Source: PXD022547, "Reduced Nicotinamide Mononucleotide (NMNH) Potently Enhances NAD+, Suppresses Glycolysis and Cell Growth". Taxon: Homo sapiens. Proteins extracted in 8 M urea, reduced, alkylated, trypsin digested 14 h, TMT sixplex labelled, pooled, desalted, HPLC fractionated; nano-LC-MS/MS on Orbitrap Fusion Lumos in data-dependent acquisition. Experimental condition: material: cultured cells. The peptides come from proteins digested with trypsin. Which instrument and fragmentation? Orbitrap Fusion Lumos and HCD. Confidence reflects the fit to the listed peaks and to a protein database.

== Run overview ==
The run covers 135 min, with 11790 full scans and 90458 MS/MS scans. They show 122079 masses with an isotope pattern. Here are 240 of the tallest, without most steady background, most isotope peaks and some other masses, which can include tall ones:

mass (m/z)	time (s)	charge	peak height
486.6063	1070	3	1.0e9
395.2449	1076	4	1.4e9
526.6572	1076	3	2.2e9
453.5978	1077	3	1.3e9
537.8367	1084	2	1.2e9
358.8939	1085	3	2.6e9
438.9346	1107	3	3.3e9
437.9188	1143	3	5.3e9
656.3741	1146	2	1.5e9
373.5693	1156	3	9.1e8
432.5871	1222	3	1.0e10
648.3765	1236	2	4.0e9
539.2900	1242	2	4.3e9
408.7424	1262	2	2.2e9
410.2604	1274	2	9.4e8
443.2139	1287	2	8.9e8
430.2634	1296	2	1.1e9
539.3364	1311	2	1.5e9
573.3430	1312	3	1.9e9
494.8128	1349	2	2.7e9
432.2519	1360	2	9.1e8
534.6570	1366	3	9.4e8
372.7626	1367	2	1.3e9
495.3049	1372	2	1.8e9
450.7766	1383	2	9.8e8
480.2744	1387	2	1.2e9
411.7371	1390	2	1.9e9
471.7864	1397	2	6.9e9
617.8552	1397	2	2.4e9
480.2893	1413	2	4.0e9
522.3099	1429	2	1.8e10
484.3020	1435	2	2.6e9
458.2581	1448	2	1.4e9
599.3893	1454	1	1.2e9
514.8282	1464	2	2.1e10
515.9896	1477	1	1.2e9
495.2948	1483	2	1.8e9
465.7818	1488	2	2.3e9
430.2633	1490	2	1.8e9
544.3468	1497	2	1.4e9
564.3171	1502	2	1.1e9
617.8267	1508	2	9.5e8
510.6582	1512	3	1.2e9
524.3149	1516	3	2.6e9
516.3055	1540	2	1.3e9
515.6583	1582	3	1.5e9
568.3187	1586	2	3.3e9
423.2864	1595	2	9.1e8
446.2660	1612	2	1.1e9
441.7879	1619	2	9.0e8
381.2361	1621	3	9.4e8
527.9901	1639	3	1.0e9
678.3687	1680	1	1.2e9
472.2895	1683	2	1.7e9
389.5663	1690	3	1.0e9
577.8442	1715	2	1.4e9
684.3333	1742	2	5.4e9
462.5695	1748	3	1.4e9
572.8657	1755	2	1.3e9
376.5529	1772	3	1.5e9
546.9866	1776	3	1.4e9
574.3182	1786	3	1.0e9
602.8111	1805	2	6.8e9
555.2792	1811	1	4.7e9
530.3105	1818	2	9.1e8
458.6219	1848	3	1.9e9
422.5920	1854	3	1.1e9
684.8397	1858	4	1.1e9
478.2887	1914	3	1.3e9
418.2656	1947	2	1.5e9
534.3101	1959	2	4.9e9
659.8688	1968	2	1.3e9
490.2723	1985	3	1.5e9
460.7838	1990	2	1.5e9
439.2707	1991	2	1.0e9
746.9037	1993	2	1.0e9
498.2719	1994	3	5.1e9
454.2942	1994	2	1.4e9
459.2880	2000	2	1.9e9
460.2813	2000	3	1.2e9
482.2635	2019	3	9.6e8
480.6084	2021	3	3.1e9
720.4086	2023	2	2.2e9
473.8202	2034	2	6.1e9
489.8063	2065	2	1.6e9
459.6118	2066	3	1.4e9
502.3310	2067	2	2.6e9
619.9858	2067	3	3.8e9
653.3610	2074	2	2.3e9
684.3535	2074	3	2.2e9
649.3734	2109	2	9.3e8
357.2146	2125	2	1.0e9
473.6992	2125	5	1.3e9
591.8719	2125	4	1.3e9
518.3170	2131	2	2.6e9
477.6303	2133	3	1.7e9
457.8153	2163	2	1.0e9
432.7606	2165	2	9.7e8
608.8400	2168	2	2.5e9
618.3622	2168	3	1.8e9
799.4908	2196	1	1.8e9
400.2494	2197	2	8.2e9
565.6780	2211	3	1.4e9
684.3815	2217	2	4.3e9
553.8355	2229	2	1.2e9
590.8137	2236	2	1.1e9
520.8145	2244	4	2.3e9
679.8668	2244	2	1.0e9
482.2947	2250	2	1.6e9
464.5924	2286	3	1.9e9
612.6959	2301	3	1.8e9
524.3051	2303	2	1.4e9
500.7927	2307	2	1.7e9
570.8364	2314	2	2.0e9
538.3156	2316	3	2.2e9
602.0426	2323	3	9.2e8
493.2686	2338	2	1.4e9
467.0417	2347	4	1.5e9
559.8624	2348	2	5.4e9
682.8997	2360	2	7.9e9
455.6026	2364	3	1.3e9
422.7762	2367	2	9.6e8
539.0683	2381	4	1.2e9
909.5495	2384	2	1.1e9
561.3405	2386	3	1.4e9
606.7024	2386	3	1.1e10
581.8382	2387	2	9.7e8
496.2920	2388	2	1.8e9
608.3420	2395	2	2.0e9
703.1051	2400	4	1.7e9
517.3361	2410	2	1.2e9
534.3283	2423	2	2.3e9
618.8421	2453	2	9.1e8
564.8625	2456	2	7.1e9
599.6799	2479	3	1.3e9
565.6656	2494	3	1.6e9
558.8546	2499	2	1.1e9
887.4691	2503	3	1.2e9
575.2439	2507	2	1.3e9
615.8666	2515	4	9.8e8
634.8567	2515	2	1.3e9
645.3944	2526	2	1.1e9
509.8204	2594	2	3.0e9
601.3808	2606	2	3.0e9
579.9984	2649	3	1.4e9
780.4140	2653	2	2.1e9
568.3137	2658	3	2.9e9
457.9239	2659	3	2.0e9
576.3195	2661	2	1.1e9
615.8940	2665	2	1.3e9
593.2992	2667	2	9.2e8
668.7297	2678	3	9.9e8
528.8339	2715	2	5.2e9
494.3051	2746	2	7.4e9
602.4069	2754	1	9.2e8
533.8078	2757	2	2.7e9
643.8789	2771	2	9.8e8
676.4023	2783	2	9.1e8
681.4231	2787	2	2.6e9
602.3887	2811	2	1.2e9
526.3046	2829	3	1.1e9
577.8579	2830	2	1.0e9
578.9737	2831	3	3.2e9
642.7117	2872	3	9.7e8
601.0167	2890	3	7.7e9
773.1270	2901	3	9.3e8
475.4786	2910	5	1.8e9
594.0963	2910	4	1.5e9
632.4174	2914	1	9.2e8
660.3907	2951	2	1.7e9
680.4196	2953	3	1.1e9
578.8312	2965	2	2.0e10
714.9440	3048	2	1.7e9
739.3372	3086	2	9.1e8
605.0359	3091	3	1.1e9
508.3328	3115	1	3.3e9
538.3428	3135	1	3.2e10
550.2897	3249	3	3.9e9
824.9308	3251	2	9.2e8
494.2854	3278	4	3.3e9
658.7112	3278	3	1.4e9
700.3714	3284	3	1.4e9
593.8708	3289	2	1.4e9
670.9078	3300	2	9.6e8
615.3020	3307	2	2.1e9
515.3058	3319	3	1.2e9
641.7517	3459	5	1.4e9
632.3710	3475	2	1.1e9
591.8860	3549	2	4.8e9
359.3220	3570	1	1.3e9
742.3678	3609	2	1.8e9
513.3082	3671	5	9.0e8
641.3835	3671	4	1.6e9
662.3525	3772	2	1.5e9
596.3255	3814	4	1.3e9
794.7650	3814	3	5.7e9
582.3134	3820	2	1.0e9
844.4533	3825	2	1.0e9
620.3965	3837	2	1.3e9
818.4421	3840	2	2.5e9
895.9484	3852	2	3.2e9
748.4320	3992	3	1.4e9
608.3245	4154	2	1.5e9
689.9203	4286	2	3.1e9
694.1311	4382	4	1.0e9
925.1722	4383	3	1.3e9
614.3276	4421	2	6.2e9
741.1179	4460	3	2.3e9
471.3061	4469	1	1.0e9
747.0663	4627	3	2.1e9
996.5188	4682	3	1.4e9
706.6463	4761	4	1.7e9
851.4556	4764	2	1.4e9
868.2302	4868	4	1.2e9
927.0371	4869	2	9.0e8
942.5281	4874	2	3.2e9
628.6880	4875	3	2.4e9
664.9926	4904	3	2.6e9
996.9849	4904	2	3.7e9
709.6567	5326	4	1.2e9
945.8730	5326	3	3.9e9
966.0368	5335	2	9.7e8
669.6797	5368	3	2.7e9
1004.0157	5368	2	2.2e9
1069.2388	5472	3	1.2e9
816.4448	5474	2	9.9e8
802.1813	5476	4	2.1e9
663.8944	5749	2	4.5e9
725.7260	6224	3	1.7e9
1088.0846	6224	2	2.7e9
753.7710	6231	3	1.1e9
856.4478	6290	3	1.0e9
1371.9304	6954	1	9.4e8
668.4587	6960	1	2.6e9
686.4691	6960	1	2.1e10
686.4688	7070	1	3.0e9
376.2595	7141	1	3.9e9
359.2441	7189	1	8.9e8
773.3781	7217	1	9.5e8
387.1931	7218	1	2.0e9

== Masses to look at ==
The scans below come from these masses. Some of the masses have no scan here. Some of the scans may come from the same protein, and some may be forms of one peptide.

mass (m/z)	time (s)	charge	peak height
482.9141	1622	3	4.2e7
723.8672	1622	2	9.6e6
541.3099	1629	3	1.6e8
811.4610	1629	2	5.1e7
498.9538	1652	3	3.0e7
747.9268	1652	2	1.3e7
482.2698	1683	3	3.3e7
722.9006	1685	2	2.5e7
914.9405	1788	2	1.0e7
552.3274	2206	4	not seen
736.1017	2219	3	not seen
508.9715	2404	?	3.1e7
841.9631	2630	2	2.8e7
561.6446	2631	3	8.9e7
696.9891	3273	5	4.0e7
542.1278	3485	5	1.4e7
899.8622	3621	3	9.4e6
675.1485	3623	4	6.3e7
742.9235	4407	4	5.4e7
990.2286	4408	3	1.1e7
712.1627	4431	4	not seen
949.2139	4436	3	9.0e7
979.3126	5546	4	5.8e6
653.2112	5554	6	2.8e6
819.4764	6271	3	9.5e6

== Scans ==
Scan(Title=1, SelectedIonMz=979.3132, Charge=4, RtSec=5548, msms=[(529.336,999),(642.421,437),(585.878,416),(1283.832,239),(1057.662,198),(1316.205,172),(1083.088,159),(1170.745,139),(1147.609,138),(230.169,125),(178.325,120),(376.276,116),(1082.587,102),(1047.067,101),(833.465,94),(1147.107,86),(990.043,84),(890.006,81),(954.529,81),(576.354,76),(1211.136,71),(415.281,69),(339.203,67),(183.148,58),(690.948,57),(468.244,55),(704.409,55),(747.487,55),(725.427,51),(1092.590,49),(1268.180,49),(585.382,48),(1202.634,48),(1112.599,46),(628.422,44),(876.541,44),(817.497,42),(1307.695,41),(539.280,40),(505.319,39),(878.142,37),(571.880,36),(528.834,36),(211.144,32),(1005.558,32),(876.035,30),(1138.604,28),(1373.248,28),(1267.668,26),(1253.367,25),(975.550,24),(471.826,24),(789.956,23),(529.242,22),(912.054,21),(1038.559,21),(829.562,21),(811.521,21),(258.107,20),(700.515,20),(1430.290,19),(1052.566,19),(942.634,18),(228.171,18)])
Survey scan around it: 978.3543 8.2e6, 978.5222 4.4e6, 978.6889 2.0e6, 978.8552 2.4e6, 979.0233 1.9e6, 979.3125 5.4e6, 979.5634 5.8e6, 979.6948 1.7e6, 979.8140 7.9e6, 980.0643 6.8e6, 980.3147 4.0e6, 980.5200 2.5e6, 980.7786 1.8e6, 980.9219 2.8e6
Top candidate: (+229.16)-K(+229.16)LELDILPLQEANAELSEK(+229.16)SGMLQAEK(+229.16), 0.99
Source protein: Nucleoprotein TPR (TPR, P12270)
Labelled peaks:
| m/z | ion |
|---|---|
| 376.276 | y1 |
| 505.319 | y2 |
| 576.354 | y3 |
| 704.409 | y4 |
| 817.497 | y5 |
| 1005.558 | y7 |
| 1092.590 | y8 |
| 725.427 | y9²⁺ |
| 789.956 | y10²⁺ |
| 833.465 | y11²⁺ |
| 890.006 | y12²⁺ |
| 954.529 | y13²⁺ |
| 990.043 | y14²⁺ |
| 1047.067 | y15²⁺ |
| 1082.587 | y16²⁺ |
| 1147.107 | y17²⁺ |
| 1211.136 | y18²⁺ |
| 1267.668 | y19²⁺ |
| 1316.205 | y20²⁺ |
| 700.515 | b2 |
| 415.281 | b3²⁺ |
| 942.634 | b4 |
| 471.826 | b4²⁺ |
| 1057.662 | b5 |
| 529.336 | b5²⁺ |
| 1170.745 | b6 |
| 585.878 | b6²⁺ |
| 1283.832 | b7 |
| 642.421 | b7²⁺ |
| 690.948 | b8²⁺ |
| 747.487 | b9²⁺ |
| 811.521 | b10²⁺ |
| 876.035 | b11²⁺ |
| 1038.559 | y15-NH3²⁺ |
| 1138.604 | y17-NH3²⁺ |
| 1202.634 | y18-NH3²⁺ |
| 1307.695 | y20-NH3²⁺ |
| 183.148 | internal-LP-CO |
| 211.144 | internal-LP |
| 258.107 | internal-QE |
| 339.203 | internal-PLQ |
| 468.244 | internal-PLQE |
| 539.280 | internal-PLQEA |
| 230.169 | intact tag |
| 876.541 | b11²⁺ 13C |
| 1083.088 | y16²⁺ 13C |
| 1147.609 | y17²⁺ 13C |
| 1268.180 | y19²⁺ 13C |

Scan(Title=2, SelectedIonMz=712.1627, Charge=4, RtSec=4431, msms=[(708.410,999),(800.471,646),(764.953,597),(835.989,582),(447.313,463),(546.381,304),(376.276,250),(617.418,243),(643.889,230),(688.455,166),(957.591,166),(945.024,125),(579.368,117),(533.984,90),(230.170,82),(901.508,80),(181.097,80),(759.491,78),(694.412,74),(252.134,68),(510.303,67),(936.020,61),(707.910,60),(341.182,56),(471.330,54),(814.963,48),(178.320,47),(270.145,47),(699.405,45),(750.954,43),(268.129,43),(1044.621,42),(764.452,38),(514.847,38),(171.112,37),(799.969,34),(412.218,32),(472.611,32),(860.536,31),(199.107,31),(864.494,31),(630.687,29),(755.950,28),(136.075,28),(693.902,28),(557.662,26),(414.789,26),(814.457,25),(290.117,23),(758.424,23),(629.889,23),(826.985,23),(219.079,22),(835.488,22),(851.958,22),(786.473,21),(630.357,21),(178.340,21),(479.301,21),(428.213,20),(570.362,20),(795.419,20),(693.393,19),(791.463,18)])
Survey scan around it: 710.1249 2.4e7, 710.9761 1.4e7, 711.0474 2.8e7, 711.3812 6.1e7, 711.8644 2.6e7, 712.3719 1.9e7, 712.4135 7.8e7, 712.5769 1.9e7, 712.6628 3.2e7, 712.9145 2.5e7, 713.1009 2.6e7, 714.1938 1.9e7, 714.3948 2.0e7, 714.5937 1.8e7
Top candidate: (+229.16)-K(+229.16)GAILSEEELAAMSPTAAAVAK(+229.16), 0.99
Source protein: Nucleoprotein TPR (TPR, P12270)
Labelled peaks:
| m/z | ion |
|---|---|
| 376.276 | y1 |
| 447.313 | y2 |
| 546.381 | y3 |
| 617.418 | y4 |
| 688.455 | y5 |
| 759.491 | y6 |
| 860.536 | y7 |
| 957.591 | y8 |
| 479.301 | y8²⁺ |
| 1044.621 | y9 |
| 414.789 | b4²⁺ |
| 471.330 | b5²⁺ |
| 514.847 | b6²⁺ |
| 579.368 | b7²⁺ |
| 643.889 | b8²⁺ |
| 708.410 | b9²⁺ |
| 764.953 | b10²⁺ |
| 800.471 | b11²⁺ |
| 835.989 | b12²⁺ |
| 901.508 | b13²⁺ |
| 945.024 | b14²⁺ |
| 570.362 | b7-H2O²⁺ |
| 699.405 | b9-H2O²⁺ |
| 755.950 | b10-H2O²⁺ |
| 791.463 | b11-H2O²⁺ |
| 826.985 | b12-H2O²⁺ |
| 936.020 | b14-H2O²⁺ |
| 707.910 | precursor-NH3⁴⁺ |
| 171.112 | internal-AV |
| 181.097 | internal-PT-H2O |
| 199.107 | internal-PT |
| 219.079 | internal-MS |
| 252.134 | internal-PTA-H2O |
| 270.145 | internal-PTA |
| 290.117 | internal-AMS |
| 341.182 | internal-PTAA |
| 412.218 | internal-PTAAA |
| 230.170 | intact tag |

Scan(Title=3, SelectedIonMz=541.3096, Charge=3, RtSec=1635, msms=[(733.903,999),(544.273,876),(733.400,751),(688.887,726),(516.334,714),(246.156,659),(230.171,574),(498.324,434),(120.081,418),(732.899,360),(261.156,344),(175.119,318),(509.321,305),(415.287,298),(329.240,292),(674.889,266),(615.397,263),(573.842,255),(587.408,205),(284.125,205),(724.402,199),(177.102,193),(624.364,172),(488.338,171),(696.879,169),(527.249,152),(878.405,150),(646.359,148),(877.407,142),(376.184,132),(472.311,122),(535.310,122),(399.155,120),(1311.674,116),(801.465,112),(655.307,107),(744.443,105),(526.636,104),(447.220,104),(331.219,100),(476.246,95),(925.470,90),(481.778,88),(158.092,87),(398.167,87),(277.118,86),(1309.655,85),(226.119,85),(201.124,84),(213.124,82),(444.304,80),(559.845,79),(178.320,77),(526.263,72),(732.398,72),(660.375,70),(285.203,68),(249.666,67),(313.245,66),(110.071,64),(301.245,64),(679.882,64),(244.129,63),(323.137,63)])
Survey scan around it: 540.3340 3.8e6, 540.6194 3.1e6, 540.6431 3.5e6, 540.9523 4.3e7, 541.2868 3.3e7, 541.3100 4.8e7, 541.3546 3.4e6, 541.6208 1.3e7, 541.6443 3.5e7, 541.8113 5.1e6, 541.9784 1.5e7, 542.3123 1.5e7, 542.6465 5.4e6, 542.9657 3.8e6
Top candidate: (+229.16)-TLSEK(+229.16)ETEAR, 0.99
Source protein: Nucleoprotein TPR (TPR, P12270)
Labelled peaks:
| m/z | ion |
|---|---|
| 175.119 | y1 |
| 246.156 | y2 |
| 476.246 | y4 |
| 481.778 | y6²⁺ |
| 646.359 | y9²⁺ |
| 331.219 | b1 |
| 444.304 | b2 |
| 660.375 | b4 |
| 509.321 | b5²⁺ |
| 573.842 | b6²⁺ |
| 624.364 | b7²⁺ |
| 688.887 | b8²⁺ |
| 724.402 | b9²⁺ |
| 158.092 | y1-NH3 |
| 679.882 | b8-H2O²⁺ |
| 535.310 | precursor-H2O³⁺ |
| 230.171 | intact tag |

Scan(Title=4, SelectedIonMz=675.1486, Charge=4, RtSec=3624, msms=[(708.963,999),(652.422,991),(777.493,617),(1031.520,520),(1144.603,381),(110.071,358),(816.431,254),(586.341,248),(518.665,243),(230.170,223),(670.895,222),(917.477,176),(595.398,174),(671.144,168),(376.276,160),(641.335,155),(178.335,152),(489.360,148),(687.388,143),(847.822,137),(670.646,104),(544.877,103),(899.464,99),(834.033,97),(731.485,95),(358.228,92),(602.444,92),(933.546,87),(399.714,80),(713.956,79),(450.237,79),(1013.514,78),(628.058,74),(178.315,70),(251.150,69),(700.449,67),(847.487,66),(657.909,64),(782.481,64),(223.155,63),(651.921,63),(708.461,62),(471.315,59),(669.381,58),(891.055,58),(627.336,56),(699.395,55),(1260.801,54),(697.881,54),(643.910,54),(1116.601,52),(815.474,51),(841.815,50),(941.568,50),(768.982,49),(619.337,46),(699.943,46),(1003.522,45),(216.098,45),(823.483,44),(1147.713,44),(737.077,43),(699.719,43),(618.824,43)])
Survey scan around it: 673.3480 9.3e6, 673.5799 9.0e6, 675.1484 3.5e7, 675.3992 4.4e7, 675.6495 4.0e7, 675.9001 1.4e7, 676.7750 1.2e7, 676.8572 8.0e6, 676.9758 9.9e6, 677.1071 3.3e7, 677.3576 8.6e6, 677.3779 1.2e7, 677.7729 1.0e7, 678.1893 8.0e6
Top candidate: (+229.16)-QLDTETNLHLNTK(+229.16)ELLK(+229.16), 0.99
Source protein: Nucleoprotein TPR (TPR, P12270)
Labelled peaks:
| m/z | ion |
|---|---|
| 376.276 | y1 |
| 489.360 | y2 |
| 602.444 | y3 |
| 731.485 | y4 |
| 544.877 | y5²⁺ |
| 595.398 | y6²⁺ |
| 652.422 | y7²⁺ |
| 708.963 | y8²⁺ |
| 777.493 | y9²⁺ |
| 518.665 | y9³⁺ |
| 834.033 | y10²⁺ |
| 891.055 | y11²⁺ |
| 628.058 | y12³⁺ |
| 358.228 | b1 |
| 471.315 | b2 |
| 586.341 | b3 |
| 687.388 | b4 |
| 816.431 | b5 |
| 917.477 | b6 |
| 1031.520 | b7 |
| 1144.603 | b8 |
| 641.335 | b9²⁺ |
| 697.881 | b10²⁺ |
| 737.077 | b15³⁺ |
| 643.910 | y7-NH3²⁺ |
| 700.449 | y8-NH3²⁺ |
| 768.982 | y9-NH3²⁺ |
| 669.381 | b4-H2O |
| 899.464 | b6-H2O |
| 1013.514 | b7-H2O |
| 1003.522 | a7 |
| 670.646 | precursor-H2O⁴⁺ |
| 670.895 | precursor-NH3⁴⁺ |
| 216.098 | internal-TN |
| 223.155 | internal-LH-CO |
| 251.150 | internal-LH |
| 110.071 | imm H |
| 230.170 | intact tag |
| 671.144 | precursor-NH3⁴⁺ 13C |

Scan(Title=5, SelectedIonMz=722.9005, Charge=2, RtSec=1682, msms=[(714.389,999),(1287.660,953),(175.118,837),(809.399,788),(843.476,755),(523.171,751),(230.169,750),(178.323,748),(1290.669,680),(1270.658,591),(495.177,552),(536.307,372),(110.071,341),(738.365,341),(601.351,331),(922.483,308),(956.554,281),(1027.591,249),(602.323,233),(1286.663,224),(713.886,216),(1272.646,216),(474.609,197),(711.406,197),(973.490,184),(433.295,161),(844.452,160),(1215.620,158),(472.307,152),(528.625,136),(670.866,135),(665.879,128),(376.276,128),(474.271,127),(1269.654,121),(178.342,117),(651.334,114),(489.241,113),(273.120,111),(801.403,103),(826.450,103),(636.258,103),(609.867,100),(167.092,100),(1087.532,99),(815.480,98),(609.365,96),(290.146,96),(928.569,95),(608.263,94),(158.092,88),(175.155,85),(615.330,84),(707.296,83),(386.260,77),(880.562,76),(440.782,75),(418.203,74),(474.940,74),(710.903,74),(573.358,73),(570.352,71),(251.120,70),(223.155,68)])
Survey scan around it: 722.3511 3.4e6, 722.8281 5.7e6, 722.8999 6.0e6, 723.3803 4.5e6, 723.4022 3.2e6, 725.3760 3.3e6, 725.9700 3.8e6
Top candidate: NK(+229.16)ELEIAQDR, 0.99
Source protein: Nucleoprotein TPR (TPR, P12270)
Labelled peaks:
| m/z | ion |
|---|---|
| 175.118 | y1 |
| 290.146 | y2 |
| 418.203 | y3 |
| 489.241 | y4 |
| 602.323 | y5 |
| 844.452 | y7 |
| 973.490 | y8 |
| 665.879 | y9²⁺ |
| 472.307 | b2 |
| 601.351 | b3 |
| 843.476 | b5 |
| 956.554 | b6 |
| 1027.591 | b7 |
| 158.092 | y1-NH3 |
| 273.120 | y2-NH3 |
| 826.450 | b5-NH3 |
| 573.358 | a3 |
| 815.480 | a5 |
| 928.569 | a6 |
| 713.886 | precursor-H2O²⁺ |
| 714.389 | precursor-NH3²⁺ |
| 230.169 | intact tag |

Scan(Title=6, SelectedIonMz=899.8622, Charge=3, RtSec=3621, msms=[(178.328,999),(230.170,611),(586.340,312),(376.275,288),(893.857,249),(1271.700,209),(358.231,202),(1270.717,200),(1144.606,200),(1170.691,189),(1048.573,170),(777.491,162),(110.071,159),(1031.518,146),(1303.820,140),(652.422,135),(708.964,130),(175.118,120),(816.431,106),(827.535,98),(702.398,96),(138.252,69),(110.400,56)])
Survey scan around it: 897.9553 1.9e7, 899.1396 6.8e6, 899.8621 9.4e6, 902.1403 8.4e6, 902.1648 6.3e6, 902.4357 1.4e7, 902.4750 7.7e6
Same neutral mass as scan 4, in a different charge state and at about the same time. The peaks in common include scan 4's b3, b5, b7, b8, y1, y7²⁺, y8²⁺ and y9²⁺.
Top candidate: (+229.16)-QLDTETNLHLNTK(+229.16)ELLK(+229.16), 0.99
Source protein: Nucleoprotein TPR (TPR, P12270)
Labelled peaks:
| m/z | ion |
|---|---|
| 376.275 | y1 |
| 652.422 | y7²⁺ |
| 708.964 | y8²⁺ |
| 777.491 | y9²⁺ |
| 1170.691 | y16²⁺ |
| 358.231 | b1 |
| 586.340 | b3 |
| 816.431 | b5 |
| 1031.518 | b7 |
| 1144.606 | b8 |
| 1048.573 | b14²⁺ |
| 893.857 | precursor-H2O³⁺ |
| 702.398 | internal-NTK(+229.16)E |
| 110.071 | imm H |
| 230.170 | intact tag |

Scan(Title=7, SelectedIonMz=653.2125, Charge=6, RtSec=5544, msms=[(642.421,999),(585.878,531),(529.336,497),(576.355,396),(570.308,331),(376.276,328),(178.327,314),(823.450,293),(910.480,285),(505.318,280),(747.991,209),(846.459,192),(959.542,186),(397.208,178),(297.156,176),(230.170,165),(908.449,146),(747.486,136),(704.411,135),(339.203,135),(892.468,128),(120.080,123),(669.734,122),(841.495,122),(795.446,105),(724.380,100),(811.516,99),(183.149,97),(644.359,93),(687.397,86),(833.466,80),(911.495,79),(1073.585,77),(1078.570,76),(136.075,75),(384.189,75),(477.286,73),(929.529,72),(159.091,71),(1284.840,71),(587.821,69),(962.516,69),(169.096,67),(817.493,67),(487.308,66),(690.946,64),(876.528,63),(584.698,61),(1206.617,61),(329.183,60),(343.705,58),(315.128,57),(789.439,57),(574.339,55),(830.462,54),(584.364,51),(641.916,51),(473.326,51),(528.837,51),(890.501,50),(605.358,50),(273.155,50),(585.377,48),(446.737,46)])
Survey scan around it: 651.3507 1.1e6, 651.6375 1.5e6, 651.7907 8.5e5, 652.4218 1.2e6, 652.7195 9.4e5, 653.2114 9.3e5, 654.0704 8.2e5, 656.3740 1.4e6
Same neutral mass as scan 1, in a different charge state and at about the same time. The peaks in common include scan 1's b9²⁺, b10²⁺, y1, y2, y3, y4, y5 and y11²⁺.
Top candidate: (+229.16)-K(+229.16)LELDILPLQEANAELSEK(+229.16)SGMLQAEK(+229.16), 0.90
Source protein: Nucleoprotein TPR (TPR, P12270)
Labelled peaks:
| m/z | ion |
|---|---|
| 376.276 | y1 |
| 505.318 | y2 |
| 576.355 | y3 |
| 704.411 | y4 |
| 817.493 | y5 |
| 833.466 | y11²⁺ |
| 529.336 | b5²⁺ |
| 585.878 | b6²⁺ |
| 642.421 | b7²⁺ |
| 690.946 | b8²⁺ |
| 747.486 | b9²⁺ |
| 811.516 | b10²⁺ |
| 487.308 | y2-H2O |
| 343.705 | y4-H2O²⁺ |
| 1073.585 | y16-H2O²⁺ |
| 315.128 | internal-EAN |
| 339.203 | internal-PLQ |
| 574.339 | internal-SEK(+229.16) |
| 230.170 | intact tag |
| 747.991 | b9²⁺ 13C |

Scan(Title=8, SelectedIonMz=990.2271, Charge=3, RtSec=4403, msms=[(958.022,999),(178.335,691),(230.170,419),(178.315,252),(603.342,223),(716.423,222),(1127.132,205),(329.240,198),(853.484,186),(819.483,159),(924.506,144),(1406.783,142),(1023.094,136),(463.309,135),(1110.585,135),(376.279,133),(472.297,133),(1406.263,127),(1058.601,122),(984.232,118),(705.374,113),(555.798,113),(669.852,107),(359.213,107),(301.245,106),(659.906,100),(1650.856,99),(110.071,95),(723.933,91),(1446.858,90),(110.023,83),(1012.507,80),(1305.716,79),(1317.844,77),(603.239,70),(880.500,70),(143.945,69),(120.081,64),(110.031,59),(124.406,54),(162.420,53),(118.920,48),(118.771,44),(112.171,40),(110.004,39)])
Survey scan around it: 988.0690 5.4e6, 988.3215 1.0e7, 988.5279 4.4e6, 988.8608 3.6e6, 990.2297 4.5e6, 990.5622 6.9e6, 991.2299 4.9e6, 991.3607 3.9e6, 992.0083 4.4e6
Top candidate: (+229.16)-ELMLHAADVEALQAAK(+229.16)EQVSK(+229.16), 0.99
Source protein: Nucleoprotein TPR (TPR, P12270)
Labelled peaks:
| m/z | ion |
|---|---|
| 376.279 | y1 |
| 463.309 | y2 |
| 819.483 | y5 |
| 659.906 | y8²⁺ |
| 1446.858 | y9 |
| 723.933 | y9²⁺ |
| 1023.094 | y15²⁺ |
| 1058.601 | y16²⁺ |
| 1127.132 | y17²⁺ |
| 1305.716 | y20²⁺ |
| 359.213 | b1 |
| 472.297 | b2 |
| 603.342 | b3 |
| 716.423 | b4 |
| 853.484 | b5 |
| 924.506 | b6 |
| 1110.585 | b8 |
| 555.798 | b8²⁺ |
| 669.852 | b10²⁺ |
| 705.374 | b11²⁺ |
| 1650.856 | b13 |
| 984.232 | precursor-H2O³⁺ |
| 110.071 | imm H |
| 230.170 | intact tag |

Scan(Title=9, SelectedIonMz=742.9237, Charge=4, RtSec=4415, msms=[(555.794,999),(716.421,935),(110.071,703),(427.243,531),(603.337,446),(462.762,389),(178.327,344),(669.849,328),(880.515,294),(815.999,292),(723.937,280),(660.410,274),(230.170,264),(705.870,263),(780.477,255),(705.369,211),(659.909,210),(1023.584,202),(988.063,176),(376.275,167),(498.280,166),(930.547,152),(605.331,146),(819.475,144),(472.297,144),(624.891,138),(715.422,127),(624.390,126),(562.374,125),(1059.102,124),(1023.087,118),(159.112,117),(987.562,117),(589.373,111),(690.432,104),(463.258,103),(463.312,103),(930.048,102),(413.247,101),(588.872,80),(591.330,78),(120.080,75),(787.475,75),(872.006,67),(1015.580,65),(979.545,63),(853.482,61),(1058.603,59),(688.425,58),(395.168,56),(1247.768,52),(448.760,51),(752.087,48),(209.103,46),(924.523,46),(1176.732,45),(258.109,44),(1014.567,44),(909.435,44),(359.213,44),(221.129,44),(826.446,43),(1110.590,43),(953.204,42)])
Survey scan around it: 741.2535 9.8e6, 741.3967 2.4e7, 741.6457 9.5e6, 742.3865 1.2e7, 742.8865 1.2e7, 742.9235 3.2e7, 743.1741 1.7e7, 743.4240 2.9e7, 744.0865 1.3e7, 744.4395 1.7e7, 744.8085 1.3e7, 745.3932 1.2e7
The same neutral mass as scan 8, at another charge and at about the same time. The peaks in common include scan 8's b11²⁺, y1, y2, y5, y8²⁺, y9²⁺, y15²⁺ and y16²⁺.
Top candidate: (+229.16)-ELMLHAADVEALQAAK(+229.16)EQVSK(+229.16), 0.99
Source protein: Nucleoprotein TPR (TPR, P12270)
Labelled peaks:
| m/z | ion |
|---|---|
| 376.275 | y1 |
| 463.312 | y2 |
| 562.374 | y3 |
| 690.432 | y4 |
| 819.475 | y5 |
| 1176.732 | y6 |
| 588.872 | y6²⁺ |
| 1247.768 | y7 |
| 624.390 | y7²⁺ |
| 659.909 | y8²⁺ |
| 723.937 | y9²⁺ |
| 780.477 | y10²⁺ |
| 815.999 | y11²⁺ |
| 880.515 | y12²⁺ |
| 930.048 | y13²⁺ |
| 987.562 | y14²⁺ |
| 1023.087 | y15²⁺ |
| 1058.603 | y16²⁺ |
| 359.213 | b1 |
| 472.297 | b2 |
| 603.337 | b3 |
| 716.421 | b4 |
| 853.482 | b5 |
| 427.243 | b5²⁺ |
| 924.523 | b6 |
| 462.762 | b6²⁺ |
| 498.280 | b7²⁺ |
| 1110.590 | b8 |
| 555.794 | b8²⁺ |
| 605.331 | b9²⁺ |
| 669.849 | b10²⁺ |
| 705.369 | b11²⁺ |
| 715.422 | y9-NH3²⁺ |
| 872.006 | y12-NH3²⁺ |
| 1014.567 | y15-NH3²⁺ |
| 688.425 | a4 |
| 209.103 | internal-HA |
| 258.109 | internal-EQ |
| 395.168 | internal-HAAD |
| 110.071 | imm H |
| 230.170 | intact tag |
| 589.373 | y6²⁺ 13C |
| 624.891 | y7²⁺ 13C |
| 660.410 | y8²⁺ 13C |
| 705.870 | b11²⁺ 13C |
| 930.547 | y13²⁺ 13C |
| 988.063 | y14²⁺ 13C |
| 1023.584 | y15²⁺ 13C |
| 1059.102 | y16²⁺ 13C |

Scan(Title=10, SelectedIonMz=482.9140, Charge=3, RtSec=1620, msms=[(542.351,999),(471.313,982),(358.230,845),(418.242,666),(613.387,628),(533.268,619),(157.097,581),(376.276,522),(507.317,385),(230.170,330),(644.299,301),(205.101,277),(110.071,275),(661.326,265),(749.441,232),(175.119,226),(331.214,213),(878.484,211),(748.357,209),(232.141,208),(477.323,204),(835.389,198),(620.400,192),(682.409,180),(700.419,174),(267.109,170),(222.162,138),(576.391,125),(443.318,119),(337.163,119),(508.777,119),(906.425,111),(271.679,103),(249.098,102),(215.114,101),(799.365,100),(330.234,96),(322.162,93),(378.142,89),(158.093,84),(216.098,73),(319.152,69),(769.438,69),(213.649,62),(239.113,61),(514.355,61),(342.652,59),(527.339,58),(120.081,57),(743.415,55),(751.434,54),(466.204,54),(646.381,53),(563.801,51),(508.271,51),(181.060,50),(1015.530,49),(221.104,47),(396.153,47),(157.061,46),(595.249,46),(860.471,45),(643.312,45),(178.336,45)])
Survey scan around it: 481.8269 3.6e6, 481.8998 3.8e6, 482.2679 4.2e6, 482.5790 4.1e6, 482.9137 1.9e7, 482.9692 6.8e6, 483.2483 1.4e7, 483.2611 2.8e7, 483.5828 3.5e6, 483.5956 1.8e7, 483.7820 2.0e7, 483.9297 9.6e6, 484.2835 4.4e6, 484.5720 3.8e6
Top candidate: TMAQHEELMK(+229.16), 0.99
Source protein: Nucleoprotein TPR (TPR, P12270)
Labelled peaks:
| m/z | ion |
|---|---|
| 376.276 | y1 |
| 507.317 | y2 |
| 620.400 | y3 |
| 749.441 | y4 |
| 878.484 | y5 |
| 1015.530 | y6 |
| 508.271 | y6²⁺ |
| 860.471 | y5-H2O |
| 205.101 | a2 |
| 110.071 | imm H |
| 230.170 | intact tag |

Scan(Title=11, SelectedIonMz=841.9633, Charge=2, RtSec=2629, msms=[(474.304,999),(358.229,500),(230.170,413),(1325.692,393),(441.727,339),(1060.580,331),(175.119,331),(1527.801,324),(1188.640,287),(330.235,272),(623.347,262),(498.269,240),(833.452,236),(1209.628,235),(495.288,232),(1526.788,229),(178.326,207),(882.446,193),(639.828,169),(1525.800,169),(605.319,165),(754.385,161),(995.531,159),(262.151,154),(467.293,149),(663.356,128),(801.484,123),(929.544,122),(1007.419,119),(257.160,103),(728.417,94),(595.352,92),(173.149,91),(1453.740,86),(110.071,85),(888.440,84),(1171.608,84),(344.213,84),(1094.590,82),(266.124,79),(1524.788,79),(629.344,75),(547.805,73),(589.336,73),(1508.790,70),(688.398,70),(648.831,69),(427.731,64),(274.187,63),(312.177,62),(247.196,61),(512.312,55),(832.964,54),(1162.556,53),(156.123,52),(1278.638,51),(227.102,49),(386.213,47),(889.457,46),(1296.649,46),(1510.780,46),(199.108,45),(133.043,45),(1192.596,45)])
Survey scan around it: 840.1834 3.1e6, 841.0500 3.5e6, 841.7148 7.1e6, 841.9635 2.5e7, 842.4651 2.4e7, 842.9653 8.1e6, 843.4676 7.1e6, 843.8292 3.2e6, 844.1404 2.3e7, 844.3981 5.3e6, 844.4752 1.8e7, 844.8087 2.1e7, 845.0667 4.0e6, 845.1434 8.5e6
Top candidate: (+229.16)-QHQMQLVDSIVR, 0.99
Source protein: Nucleoprotein TPR (TPR, P12270)
Labelled peaks:
| m/z | ion |
|---|---|
| 175.119 | y1 |
| 274.187 | y2 |
| 474.304 | y4 |
| 589.336 | y5 |
| 688.398 | y6 |
| 801.484 | y7 |
| 929.544 | y8 |
| 1060.580 | y9 |
| 1188.640 | y10 |
| 1325.692 | y11 |
| 663.356 | y11²⁺ |
| 358.229 | b1 |
| 495.288 | b2 |
| 623.347 | b3 |
| 754.385 | b4 |
| 882.446 | b5 |
| 995.531 | b6 |
| 498.269 | b6²⁺ |
| 1094.590 | b7 |
| 547.805 | b7²⁺ |
| 1209.628 | b8 |
| 605.319 | b8²⁺ |
| 1296.649 | b9 |
| 648.831 | b9²⁺ |
| 257.160 | y2-NH3 |
| 1171.608 | y10-NH3 |
| 1192.596 | b8-NH3 |
| 1278.638 | b9-H2O |
| 639.828 | b9-H2O²⁺ |
| 330.235 | a1 |
| 467.293 | a2 |
| 595.352 | a3 |
| 832.964 | precursor-H2O²⁺ |
| 833.452 | precursor-NH3²⁺ |
| 266.124 | internal-HQ |
| 110.071 | imm H |
| 230.170 | intact tag |

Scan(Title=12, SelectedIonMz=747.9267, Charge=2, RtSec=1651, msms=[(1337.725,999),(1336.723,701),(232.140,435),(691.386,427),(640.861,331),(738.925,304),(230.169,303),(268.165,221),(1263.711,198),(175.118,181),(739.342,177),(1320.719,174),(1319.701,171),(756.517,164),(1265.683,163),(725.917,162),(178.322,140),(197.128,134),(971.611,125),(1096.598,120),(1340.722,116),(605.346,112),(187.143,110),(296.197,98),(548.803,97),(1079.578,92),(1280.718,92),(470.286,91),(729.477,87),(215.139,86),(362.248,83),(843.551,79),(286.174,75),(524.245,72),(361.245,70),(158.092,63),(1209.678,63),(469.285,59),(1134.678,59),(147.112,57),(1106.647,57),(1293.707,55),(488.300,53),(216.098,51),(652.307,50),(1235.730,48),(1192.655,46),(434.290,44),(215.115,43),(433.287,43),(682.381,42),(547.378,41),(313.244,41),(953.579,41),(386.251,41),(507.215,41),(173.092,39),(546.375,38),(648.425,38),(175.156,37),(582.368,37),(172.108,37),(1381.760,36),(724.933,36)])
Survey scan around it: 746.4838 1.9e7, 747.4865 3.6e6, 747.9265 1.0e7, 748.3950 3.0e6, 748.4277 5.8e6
Top candidate: ITALK(+229.16)SQYEGR, 0.99
Source protein: Nucleoprotein TPR (TPR, P12270)
Labelled peaks:
| m/z | ion |
|---|---|
| 175.118 | y1 |
| 232.140 | y2 |
| 524.245 | y4 |
| 652.307 | y5 |
| 739.342 | y6 |
| 1096.598 | y7 |
| 548.803 | y7²⁺ |
| 1209.678 | y8 |
| 605.346 | y8²⁺ |
| 1280.718 | y9 |
| 640.861 | y9²⁺ |
| 1381.760 | y10 |
| 691.386 | y10²⁺ |
| 215.139 | b2 |
| 286.174 | b3 |
| 756.517 | b5 |
| 843.551 | b6 |
| 971.611 | b7 |
| 1134.678 | b8 |
| 1263.711 | b9 |
| 1320.719 | b10 |
| 158.092 | y1-NH3 |
| 215.115 | y2-NH3 |
| 507.215 | y4-NH3 |
| 1079.578 | y7-NH3 |
| 1192.655 | y8-NH3 |
| 682.381 | y10-H2O²⁺ |
| 197.128 | b2-H2O |
| 268.165 | b3-H2O |
| 187.143 | a2 |
| 738.925 | precursor-H2O²⁺ |
| 173.092 | internal-TA |
| 216.098 | internal-SQ |
| 230.169 | intact tag |

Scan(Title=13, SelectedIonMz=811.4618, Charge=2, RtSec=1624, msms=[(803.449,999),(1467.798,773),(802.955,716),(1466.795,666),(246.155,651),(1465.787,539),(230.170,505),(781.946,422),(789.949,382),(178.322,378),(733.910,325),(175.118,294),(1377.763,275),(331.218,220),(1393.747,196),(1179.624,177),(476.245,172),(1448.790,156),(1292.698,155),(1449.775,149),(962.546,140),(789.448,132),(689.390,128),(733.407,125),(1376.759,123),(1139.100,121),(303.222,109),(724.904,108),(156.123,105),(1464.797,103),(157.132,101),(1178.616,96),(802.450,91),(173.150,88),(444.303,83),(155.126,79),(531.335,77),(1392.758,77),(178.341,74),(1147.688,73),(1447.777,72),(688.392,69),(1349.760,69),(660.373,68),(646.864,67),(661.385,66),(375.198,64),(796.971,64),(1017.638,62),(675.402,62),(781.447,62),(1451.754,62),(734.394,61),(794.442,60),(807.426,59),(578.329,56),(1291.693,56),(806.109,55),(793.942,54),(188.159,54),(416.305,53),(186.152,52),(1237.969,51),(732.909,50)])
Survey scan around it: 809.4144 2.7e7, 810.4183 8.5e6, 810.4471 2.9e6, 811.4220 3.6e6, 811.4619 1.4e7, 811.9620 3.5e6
The same neutral mass as scan 3, in a different charge state and at about the same time. The peaks in common include that scan's b1, b2, b4, y1, y2 and y4.
Top candidate: (+229.16)-TLSEK(+229.16)ETEAR, 0.99
Source protein: Nucleoprotein TPR (TPR, P12270)
Labelled peaks:
| m/z | ion |
|---|---|
| 175.118 | y1 |
| 246.155 | y2 |
| 375.198 | y3 |
| 476.245 | y4 |
| 962.546 | y6 |
| 1178.616 | y8 |
| 1291.693 | y9 |
| 331.218 | b1 |
| 444.303 | b2 |
| 531.335 | b3 |
| 660.373 | b4 |
| 1017.638 | b5 |
| 1376.759 | b8 |
| 1447.777 | b9 |
| 303.222 | a1 |
| 416.305 | a2 |
| 802.450 | precursor-H2O²⁺ |
| 802.955 | precursor-NH3²⁺ |
| 230.170 | intact tag |
| 803.449 | precursor-NH3²⁺ 13C |

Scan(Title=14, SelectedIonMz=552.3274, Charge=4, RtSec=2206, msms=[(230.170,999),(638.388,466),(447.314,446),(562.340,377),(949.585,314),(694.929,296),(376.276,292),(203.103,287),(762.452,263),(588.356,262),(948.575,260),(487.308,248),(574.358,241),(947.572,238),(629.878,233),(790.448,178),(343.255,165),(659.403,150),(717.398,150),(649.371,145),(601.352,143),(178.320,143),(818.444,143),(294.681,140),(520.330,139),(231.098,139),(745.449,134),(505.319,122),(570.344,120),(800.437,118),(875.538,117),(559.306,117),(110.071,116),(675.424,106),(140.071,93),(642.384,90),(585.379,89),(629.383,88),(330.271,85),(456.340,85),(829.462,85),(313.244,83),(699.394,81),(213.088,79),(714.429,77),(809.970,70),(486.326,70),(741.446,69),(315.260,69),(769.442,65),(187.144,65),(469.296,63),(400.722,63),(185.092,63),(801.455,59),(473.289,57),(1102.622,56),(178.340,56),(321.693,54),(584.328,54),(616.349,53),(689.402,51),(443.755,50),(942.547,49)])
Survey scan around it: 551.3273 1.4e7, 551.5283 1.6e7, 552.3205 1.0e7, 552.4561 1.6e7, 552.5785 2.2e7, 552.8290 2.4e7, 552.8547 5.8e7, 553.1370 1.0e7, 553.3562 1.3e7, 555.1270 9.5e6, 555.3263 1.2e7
Top candidate: TEK(+229.16)ETIQK(+229.16)DLDAK(+229.16), 0.99
Source protein: Nucleoprotein TPR (TPR, P12270)
Labelled peaks:
| m/z | ion |
|---|---|
| 376.276 | y1 |
| 447.314 | y2 |
| 562.340 | y3 |
| 675.424 | y4 |
| 790.448 | y5 |
| 574.358 | y6²⁺ |
| 638.388 | y7²⁺ |
| 694.929 | y8²⁺ |
| 745.449 | y9²⁺ |
| 809.970 | y10²⁺ |
| 659.403 | y11³⁺ |
| 231.098 | b2 |
| 588.356 | b3 |
| 294.681 | b3²⁺ |
| 717.398 | b4 |
| 818.444 | b5 |
| 629.383 | y7-H2O²⁺ |
| 629.878 | y7-NH3²⁺ |
| 801.455 | y10-NH3²⁺ |
| 213.088 | b2-H2O |
| 570.344 | b3-H2O |
| 699.394 | b4-H2O |
| 800.437 | b5-H2O |
| 400.722 | b5-H2O²⁺ |
| 203.103 | a2 |
| 689.402 | a4 |
| 469.296 | internal-EK(+229.16)-H2O |
| 473.289 | internal-K(+229.16)D |
| 486.326 | internal-QK(+229.16) |
| 487.308 | internal-EK(+229.16) |
| 601.352 | internal-QK(+229.16)D |
| 616.349 | internal-EK(+229.16)E |
| 230.170 | intact tag |

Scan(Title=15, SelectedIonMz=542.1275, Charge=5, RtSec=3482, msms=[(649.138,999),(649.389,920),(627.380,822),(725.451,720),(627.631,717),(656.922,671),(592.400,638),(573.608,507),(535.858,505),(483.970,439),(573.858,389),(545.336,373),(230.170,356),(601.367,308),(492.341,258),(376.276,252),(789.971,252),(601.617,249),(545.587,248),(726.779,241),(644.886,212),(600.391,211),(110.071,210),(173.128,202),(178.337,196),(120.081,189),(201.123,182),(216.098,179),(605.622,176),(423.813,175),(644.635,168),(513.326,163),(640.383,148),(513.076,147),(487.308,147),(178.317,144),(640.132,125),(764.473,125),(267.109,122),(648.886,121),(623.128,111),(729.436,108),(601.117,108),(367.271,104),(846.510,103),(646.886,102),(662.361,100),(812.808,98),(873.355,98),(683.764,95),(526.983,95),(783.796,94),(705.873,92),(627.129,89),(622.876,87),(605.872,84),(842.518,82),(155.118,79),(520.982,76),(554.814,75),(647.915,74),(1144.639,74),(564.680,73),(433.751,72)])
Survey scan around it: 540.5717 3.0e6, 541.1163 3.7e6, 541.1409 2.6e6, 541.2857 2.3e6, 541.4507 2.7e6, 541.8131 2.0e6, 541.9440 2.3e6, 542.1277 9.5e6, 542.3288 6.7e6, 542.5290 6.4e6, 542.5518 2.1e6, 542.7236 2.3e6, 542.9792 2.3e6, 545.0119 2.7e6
Top candidate: LSSQIEK(+229.16)LEHEISHLK(+229.16)K(+229.16), 0.99
Source protein: Nucleoprotein TPR (TPR, P12270)
Labelled peaks:
| m/z | ion |
|---|---|
| 376.276 | y1 |
| 367.271 | y2²⁺ |
| 423.813 | y3²⁺ |
| 492.341 | y4²⁺ |
| 535.858 | y5²⁺ |
| 592.400 | y6²⁺ |
| 656.922 | y7²⁺ |
| 725.451 | y8²⁺ |
| 483.970 | y8³⁺ |
| 789.971 | y9²⁺ |
| 526.983 | y9³⁺ |
| 846.510 | y10²⁺ |
| 564.680 | y10³⁺ |
| 683.764 | y11³⁺ |
| 726.779 | y12³⁺ |
| 764.473 | y13³⁺ |
| 201.123 | b2 |
| 647.915 | y7-H2O²⁺ |
| 173.128 | a2 |
| 600.391 | internal-IEK(+229.16) |
| 729.436 | internal-EK(+229.16)LE |
| 110.071 | imm H |
| 230.170 | intact tag |

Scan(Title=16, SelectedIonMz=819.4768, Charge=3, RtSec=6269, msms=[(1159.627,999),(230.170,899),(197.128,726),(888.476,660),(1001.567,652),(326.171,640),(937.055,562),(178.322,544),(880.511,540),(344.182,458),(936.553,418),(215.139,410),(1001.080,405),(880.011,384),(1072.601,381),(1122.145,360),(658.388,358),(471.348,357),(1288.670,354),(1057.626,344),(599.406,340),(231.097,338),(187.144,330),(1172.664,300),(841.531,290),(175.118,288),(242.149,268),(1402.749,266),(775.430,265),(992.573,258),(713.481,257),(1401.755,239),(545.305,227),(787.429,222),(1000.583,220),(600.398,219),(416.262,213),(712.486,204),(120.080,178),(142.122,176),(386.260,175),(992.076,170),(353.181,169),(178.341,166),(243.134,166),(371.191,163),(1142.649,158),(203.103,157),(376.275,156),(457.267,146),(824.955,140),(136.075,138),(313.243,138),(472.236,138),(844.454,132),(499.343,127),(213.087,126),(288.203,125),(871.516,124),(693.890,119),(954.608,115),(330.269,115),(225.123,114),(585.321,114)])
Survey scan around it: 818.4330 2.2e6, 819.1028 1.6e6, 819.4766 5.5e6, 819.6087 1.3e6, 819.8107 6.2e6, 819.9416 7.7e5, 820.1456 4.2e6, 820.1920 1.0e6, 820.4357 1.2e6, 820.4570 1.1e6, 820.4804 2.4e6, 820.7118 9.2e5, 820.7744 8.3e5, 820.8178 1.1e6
Top candidate: ITELQLK(+229.16)LESALTELEQLR, 0.99
Source protein: Nucleoprotein TPR (TPR, P12270)
Labelled peaks:
| m/z | ion |
|---|---|
| 175.118 | y1 |
| 288.203 | y2 |
| 416.262 | y3 |
| 545.305 | y4 |
| 658.388 | y5 |
| 787.429 | y6 |
| 888.476 | y7 |
| 1001.567 | y8 |
| 1072.601 | y9 |
| 1159.627 | y10 |
| 1288.670 | y11 |
| 1401.755 | y12 |
| 880.011 | y13²⁺ |
| 936.553 | y14²⁺ |
| 1000.583 | y15²⁺ |
| 215.139 | b2 |
| 344.182 | b3 |
| 457.267 | b4 |
| 585.321 | b5 |
| 992.076 | y15-NH3²⁺ |
| 197.128 | b2-H2O |
| 326.171 | b3-H2O |
| 187.144 | a2 |
| 203.103 | internal-TE-CO |
| 213.087 | internal-TE-H2O |
| 225.123 | internal-EL-H2O |
| 231.097 | internal-TE |
| 242.149 | internal-LQ |
| 243.134 | internal-EL |
| 353.181 | internal-ELQ-H2O |
| 371.191 | internal-ELQ |
| 471.348 | internal-LK(+229.16) |
| 472.236 | internal-TELQ |
| 599.406 | internal-QLK(+229.16) |
| 712.486 | internal-LQLK(+229.16) |
| 230.170 | intact tag |
| 880.511 | y13²⁺ 13C |
| 937.055 | y14²⁺ 13C |
| 992.573 | y15-NH3²⁺ 13C |
| 1001.080 | y15²⁺ 13C |
| 1402.749 | y12 13C |

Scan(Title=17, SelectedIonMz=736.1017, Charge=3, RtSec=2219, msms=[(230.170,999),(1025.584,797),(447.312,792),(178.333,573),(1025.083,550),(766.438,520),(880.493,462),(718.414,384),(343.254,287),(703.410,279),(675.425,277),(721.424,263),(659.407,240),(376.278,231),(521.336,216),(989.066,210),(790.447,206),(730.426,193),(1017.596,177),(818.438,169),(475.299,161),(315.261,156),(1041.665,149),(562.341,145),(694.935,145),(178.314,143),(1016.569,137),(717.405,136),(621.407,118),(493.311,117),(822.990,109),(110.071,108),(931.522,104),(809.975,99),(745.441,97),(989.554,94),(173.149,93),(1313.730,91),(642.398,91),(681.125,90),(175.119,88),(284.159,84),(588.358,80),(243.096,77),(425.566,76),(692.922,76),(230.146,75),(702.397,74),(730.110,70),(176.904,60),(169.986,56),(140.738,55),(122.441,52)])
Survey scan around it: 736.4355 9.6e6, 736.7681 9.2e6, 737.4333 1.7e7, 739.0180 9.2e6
Same neutral mass as scan 14, in a different charge state and at about the same time. Shared peaks include scan 14's y2, y3, y4, y5, y8²⁺, y9²⁺, y10²⁺ and y11³⁺.
Top candidate: TEK(+229.16)ETIQK(+229.16)DLDAK(+229.16), 0.99
Source protein: Nucleoprotein TPR (TPR, P12270)
Labelled peaks:
| m/z | ion |
|---|---|
| 376.278 | y1 |
| 447.312 | y2 |
| 562.341 | y3 |
| 675.425 | y4 |
| 790.447 | y5 |
| 694.935 | y8²⁺ |
| 745.441 | y9²⁺ |
| 809.975 | y10²⁺ |
| 659.407 | y11³⁺ |
| 588.358 | b3 |
| 717.405 | b4 |
| 818.438 | b5 |
| 931.522 | b6 |
| 766.438 | b9²⁺ |
| 822.990 | b10²⁺ |
| 880.493 | b11²⁺ |
| 730.110 | precursor-H2O³⁺ |
| 730.426 | precursor-NH3³⁺ |
| 230.170 | intact tag |

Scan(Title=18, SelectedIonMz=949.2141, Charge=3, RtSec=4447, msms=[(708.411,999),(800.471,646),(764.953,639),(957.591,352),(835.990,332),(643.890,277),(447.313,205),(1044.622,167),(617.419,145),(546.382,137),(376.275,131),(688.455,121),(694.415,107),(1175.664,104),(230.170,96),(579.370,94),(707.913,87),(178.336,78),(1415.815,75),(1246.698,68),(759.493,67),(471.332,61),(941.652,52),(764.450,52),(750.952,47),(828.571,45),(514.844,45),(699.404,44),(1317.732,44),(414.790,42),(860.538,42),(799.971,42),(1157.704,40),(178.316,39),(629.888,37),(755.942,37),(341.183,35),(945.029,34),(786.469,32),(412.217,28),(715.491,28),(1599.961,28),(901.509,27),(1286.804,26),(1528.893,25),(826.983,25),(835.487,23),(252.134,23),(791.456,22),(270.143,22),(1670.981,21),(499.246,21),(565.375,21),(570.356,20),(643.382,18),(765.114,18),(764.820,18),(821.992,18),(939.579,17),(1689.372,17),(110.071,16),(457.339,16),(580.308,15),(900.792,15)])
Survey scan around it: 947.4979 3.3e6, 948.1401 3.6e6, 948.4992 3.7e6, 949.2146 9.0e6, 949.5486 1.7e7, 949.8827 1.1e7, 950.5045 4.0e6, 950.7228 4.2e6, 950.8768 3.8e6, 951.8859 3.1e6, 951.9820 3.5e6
The same neutral mass as scan 2, in a different charge state and at about the same time. Recurring here: that scan's y2, y3, y4, y5, y6, y7, y8 and y9.
Top candidate: (+229.16)-K(+229.16)GAILSEEELAAMSPTAAAVAK(+229.16), 0.99
Source protein: Nucleoprotein TPR (TPR, P12270)
Labelled peaks:
| m/z | ion |
|---|---|
| 376.275 | y1 |
| 447.313 | y2 |
| 546.382 | y3 |
| 617.419 | y4 |
| 688.455 | y5 |
| 759.493 | y6 |
| 860.538 | y7 |
| 957.591 | y8 |
| 1044.622 | y9 |
| 1175.664 | y10 |
| 1246.698 | y11 |
| 1317.732 | y12 |
| 715.491 | b3 |
| 828.571 | b4 |
| 414.790 | b4²⁺ |
| 941.652 | b5 |
| 471.332 | b5²⁺ |
| 514.844 | b6²⁺ |
| 579.370 | b7²⁺ |
| 643.890 | b8²⁺ |
| 1415.815 | b9 |
| 708.411 | b9²⁺ |
| 1528.893 | b10 |
| 764.953 | b10²⁺ |
| 800.471 | b11²⁺ |
| 1670.981 | b12 |
| 835.990 | b12²⁺ |
| 901.509 | b13²⁺ |
| 945.029 | b14²⁺ |
| 939.579 | y8-H2O |
| 699.404 | b9-H2O²⁺ |
| 755.942 | b10-H2O²⁺ |
| 826.983 | b12-H2O²⁺ |
| 252.134 | internal-PTA-H2O |
| 270.143 | internal-PTA |
| 341.183 | internal-PTAA |
| 412.217 | internal-PTAAA |
| 230.170 | intact tag |

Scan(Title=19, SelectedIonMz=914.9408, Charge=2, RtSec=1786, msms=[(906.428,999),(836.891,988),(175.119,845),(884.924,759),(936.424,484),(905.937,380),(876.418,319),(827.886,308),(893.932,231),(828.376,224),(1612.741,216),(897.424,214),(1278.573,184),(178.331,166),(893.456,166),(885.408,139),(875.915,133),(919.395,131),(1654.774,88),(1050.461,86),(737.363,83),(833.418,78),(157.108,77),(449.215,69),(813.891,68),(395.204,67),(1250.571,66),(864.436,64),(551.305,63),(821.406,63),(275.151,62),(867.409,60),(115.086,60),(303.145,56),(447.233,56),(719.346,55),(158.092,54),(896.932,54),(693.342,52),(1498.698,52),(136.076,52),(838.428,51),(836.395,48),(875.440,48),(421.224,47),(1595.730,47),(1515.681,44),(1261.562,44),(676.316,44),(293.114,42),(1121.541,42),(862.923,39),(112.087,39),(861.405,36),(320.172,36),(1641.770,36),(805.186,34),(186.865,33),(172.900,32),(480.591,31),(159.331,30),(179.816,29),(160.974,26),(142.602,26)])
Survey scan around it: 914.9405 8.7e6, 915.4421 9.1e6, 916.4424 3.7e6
Top candidate: RYEMLQDNVEGYRR, 0.99
Source protein: Nucleoprotein TPR (TPR, P12270)
Labelled peaks:
| m/z | ion |
|---|---|
| 175.119 | y1 |
| 551.305 | y4 |
| 893.456 | y7 |
| 447.233 | y7²⁺ |
| 836.891 | y13²⁺ |
| 320.172 | b2 |
| 449.215 | b3 |
| 693.342 | b5 |
| 821.406 | b6 |
| 936.424 | b7 |
| 1050.461 | b8 |
| 1278.573 | b10 |
| 1654.774 | b13 |
| 827.886 | b13²⁺ |
| 157.108 | y1-H2O |
| 158.092 | y1-NH3 |
| 875.440 | y7-H2O |
| 828.376 | y13-NH3²⁺ |
| 303.145 | b2-NH3 |
| 676.316 | b5-NH3 |
| 919.395 | b7-NH3 |
| 1261.562 | b10-NH3 |
| 421.224 | a3 |
| 905.937 | precursor-H2O²⁺ |
| 906.428 | precursor-NH3²⁺ |
| 293.114 | internal-YE |
| 112.087 | imm R-NH3 |
| 136.076 | imm Y |

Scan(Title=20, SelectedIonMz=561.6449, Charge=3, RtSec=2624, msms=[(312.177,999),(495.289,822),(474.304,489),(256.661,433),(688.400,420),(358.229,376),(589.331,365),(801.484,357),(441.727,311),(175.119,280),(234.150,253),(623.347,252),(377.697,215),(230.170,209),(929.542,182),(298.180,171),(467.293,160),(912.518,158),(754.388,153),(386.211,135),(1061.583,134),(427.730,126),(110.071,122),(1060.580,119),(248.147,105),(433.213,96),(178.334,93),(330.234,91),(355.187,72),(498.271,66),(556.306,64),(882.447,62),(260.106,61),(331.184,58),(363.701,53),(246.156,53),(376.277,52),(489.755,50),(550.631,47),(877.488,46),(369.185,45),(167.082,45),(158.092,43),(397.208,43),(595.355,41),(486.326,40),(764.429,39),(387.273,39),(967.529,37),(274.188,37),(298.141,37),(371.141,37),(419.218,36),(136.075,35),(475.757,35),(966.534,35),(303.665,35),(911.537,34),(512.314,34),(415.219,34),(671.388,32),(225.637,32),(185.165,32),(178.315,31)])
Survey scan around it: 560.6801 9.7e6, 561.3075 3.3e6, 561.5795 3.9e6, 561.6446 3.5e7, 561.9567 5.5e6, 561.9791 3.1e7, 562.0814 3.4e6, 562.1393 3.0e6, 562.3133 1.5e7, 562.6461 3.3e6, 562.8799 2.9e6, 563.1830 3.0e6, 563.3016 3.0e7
Same neutral mass as scan 11, in a different charge state and at about the same time. Shared peaks include scan 11's y1, y2, y4, y5, y6, y7, y8 and y9.
Top candidate: (+229.16)-QHQMQLVDSIVR, 0.99
Source protein: Nucleoprotein TPR (TPR, P12270)
Labelled peaks:
| m/z | ion |
|---|---|
| 175.119 | y1 |
| 274.188 | y2 |
| 387.273 | y3 |
| 474.304 | y4 |
| 589.331 | y5 |
| 688.400 | y6 |
| 801.484 | y7 |
| 929.542 | y8 |
| 1060.580 | y9 |
| 358.229 | b1 |
| 495.289 | b2 |
| 248.147 | b2²⁺ |
| 623.347 | b3 |
| 312.177 | b3²⁺ |
| 754.388 | b4 |
| 377.697 | b4²⁺ |
| 882.447 | b5 |
| 441.727 | b5²⁺ |
| 498.271 | b6²⁺ |
| 158.092 | y1-NH3 |
| 911.537 | y8-H2O |
| 912.518 | y8-NH3 |
| 303.665 | b3-NH3²⁺ |
| 369.185 | b4-NH3²⁺ |
| 433.213 | b5-NH3²⁺ |
| 489.755 | b6-NH3²⁺ |
| 330.234 | a1 |
| 467.293 | a2 |
| 595.355 | a3 |
| 260.106 | internal-QM |
| 415.219 | internal-LVDS |
| 110.071 | imm H |
| 230.170 | intact tag |
| 1061.583 | y9 13C |

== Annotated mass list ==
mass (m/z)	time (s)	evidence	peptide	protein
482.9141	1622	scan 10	TMAQHEELMK(+229.16)	TPR
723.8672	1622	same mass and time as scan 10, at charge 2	TMAQHEELMK(+229.16)	TPR
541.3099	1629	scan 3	(+229.16)-TLSEK(+229.16)ETEAR	TPR
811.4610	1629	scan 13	(+229.16)-TLSEK(+229.16)ETEAR	TPR
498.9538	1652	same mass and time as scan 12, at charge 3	ITALK(+229.16)SQYEGR	TPR
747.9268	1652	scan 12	ITALK(+229.16)SQYEGR	TPR
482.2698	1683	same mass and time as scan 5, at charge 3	NK(+229.16)ELEIAQDR	TPR
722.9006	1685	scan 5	NK(+229.16)ELEIAQDR	TPR
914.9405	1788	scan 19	RYEMLQDNVEGYRR	TPR
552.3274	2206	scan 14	TEK(+229.16)ETIQK(+229.16)DLDAK(+229.16)	TPR
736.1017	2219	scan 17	TEK(+229.16)ETIQK(+229.16)DLDAK(+229.16)	TPR
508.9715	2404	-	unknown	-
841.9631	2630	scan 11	(+229.16)-QHQMQLVDSIVR	TPR
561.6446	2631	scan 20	(+229.16)-QHQMQLVDSIVR	TPR
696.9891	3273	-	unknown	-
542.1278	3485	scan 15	LSSQIEK(+229.16)LEHEISHLK(+229.16)K(+229.16)	TPR
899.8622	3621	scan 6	(+229.16)-QLDTETNLHLNTK(+229.16)ELLK(+229.16)	TPR
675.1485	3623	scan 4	(+229.16)-QLDTETNLHLNTK(+229.16)ELLK(+229.16)	TPR
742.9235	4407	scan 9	(+229.16)-ELMLHAADVEALQAAK(+229.16)EQVSK(+229.16)	TPR
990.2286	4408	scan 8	(+229.16)-ELMLHAADVEALQAAK(+229.16)EQVSK(+229.16)	TPR
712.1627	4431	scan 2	(+229.16)-K(+229.16)GAILSEEELAAMSPTAAAVAK(+229.16)	TPR
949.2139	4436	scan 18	(+229.16)-K(+229.16)GAILSEEELAAMSPTAAAVAK(+229.16)	TPR
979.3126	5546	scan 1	(+229.16)-K(+229.16)LELDILPLQEANAELSEK(+229.16)SGMLQAEK(+229.16)	TPR
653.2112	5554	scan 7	(+229.16)-K(+229.16)LELDILPLQEANAELSEK(+229.16)SGMLQAEK(+229.16)	TPR
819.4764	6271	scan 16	ITELQLK(+229.16)LESALTELEQLR	TPR

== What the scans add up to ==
- Scans 1, 2, 3, 4, 5, 6, 7, 8, 9, 10, 11, 12, 13, 14, 15, 16, 17, 18, 19 and 20: 13 peptides of Nucleoprotein TPR (TPR, P12270). These scans cover residues 96-105, 366-387, 576-594, 598-609, 724-737, 837-853, 879-895, 1085-1105, 1255-1264, 1299-1325, 1408-1420, 1503-1512 and 1599-1609 of its 2363 residues.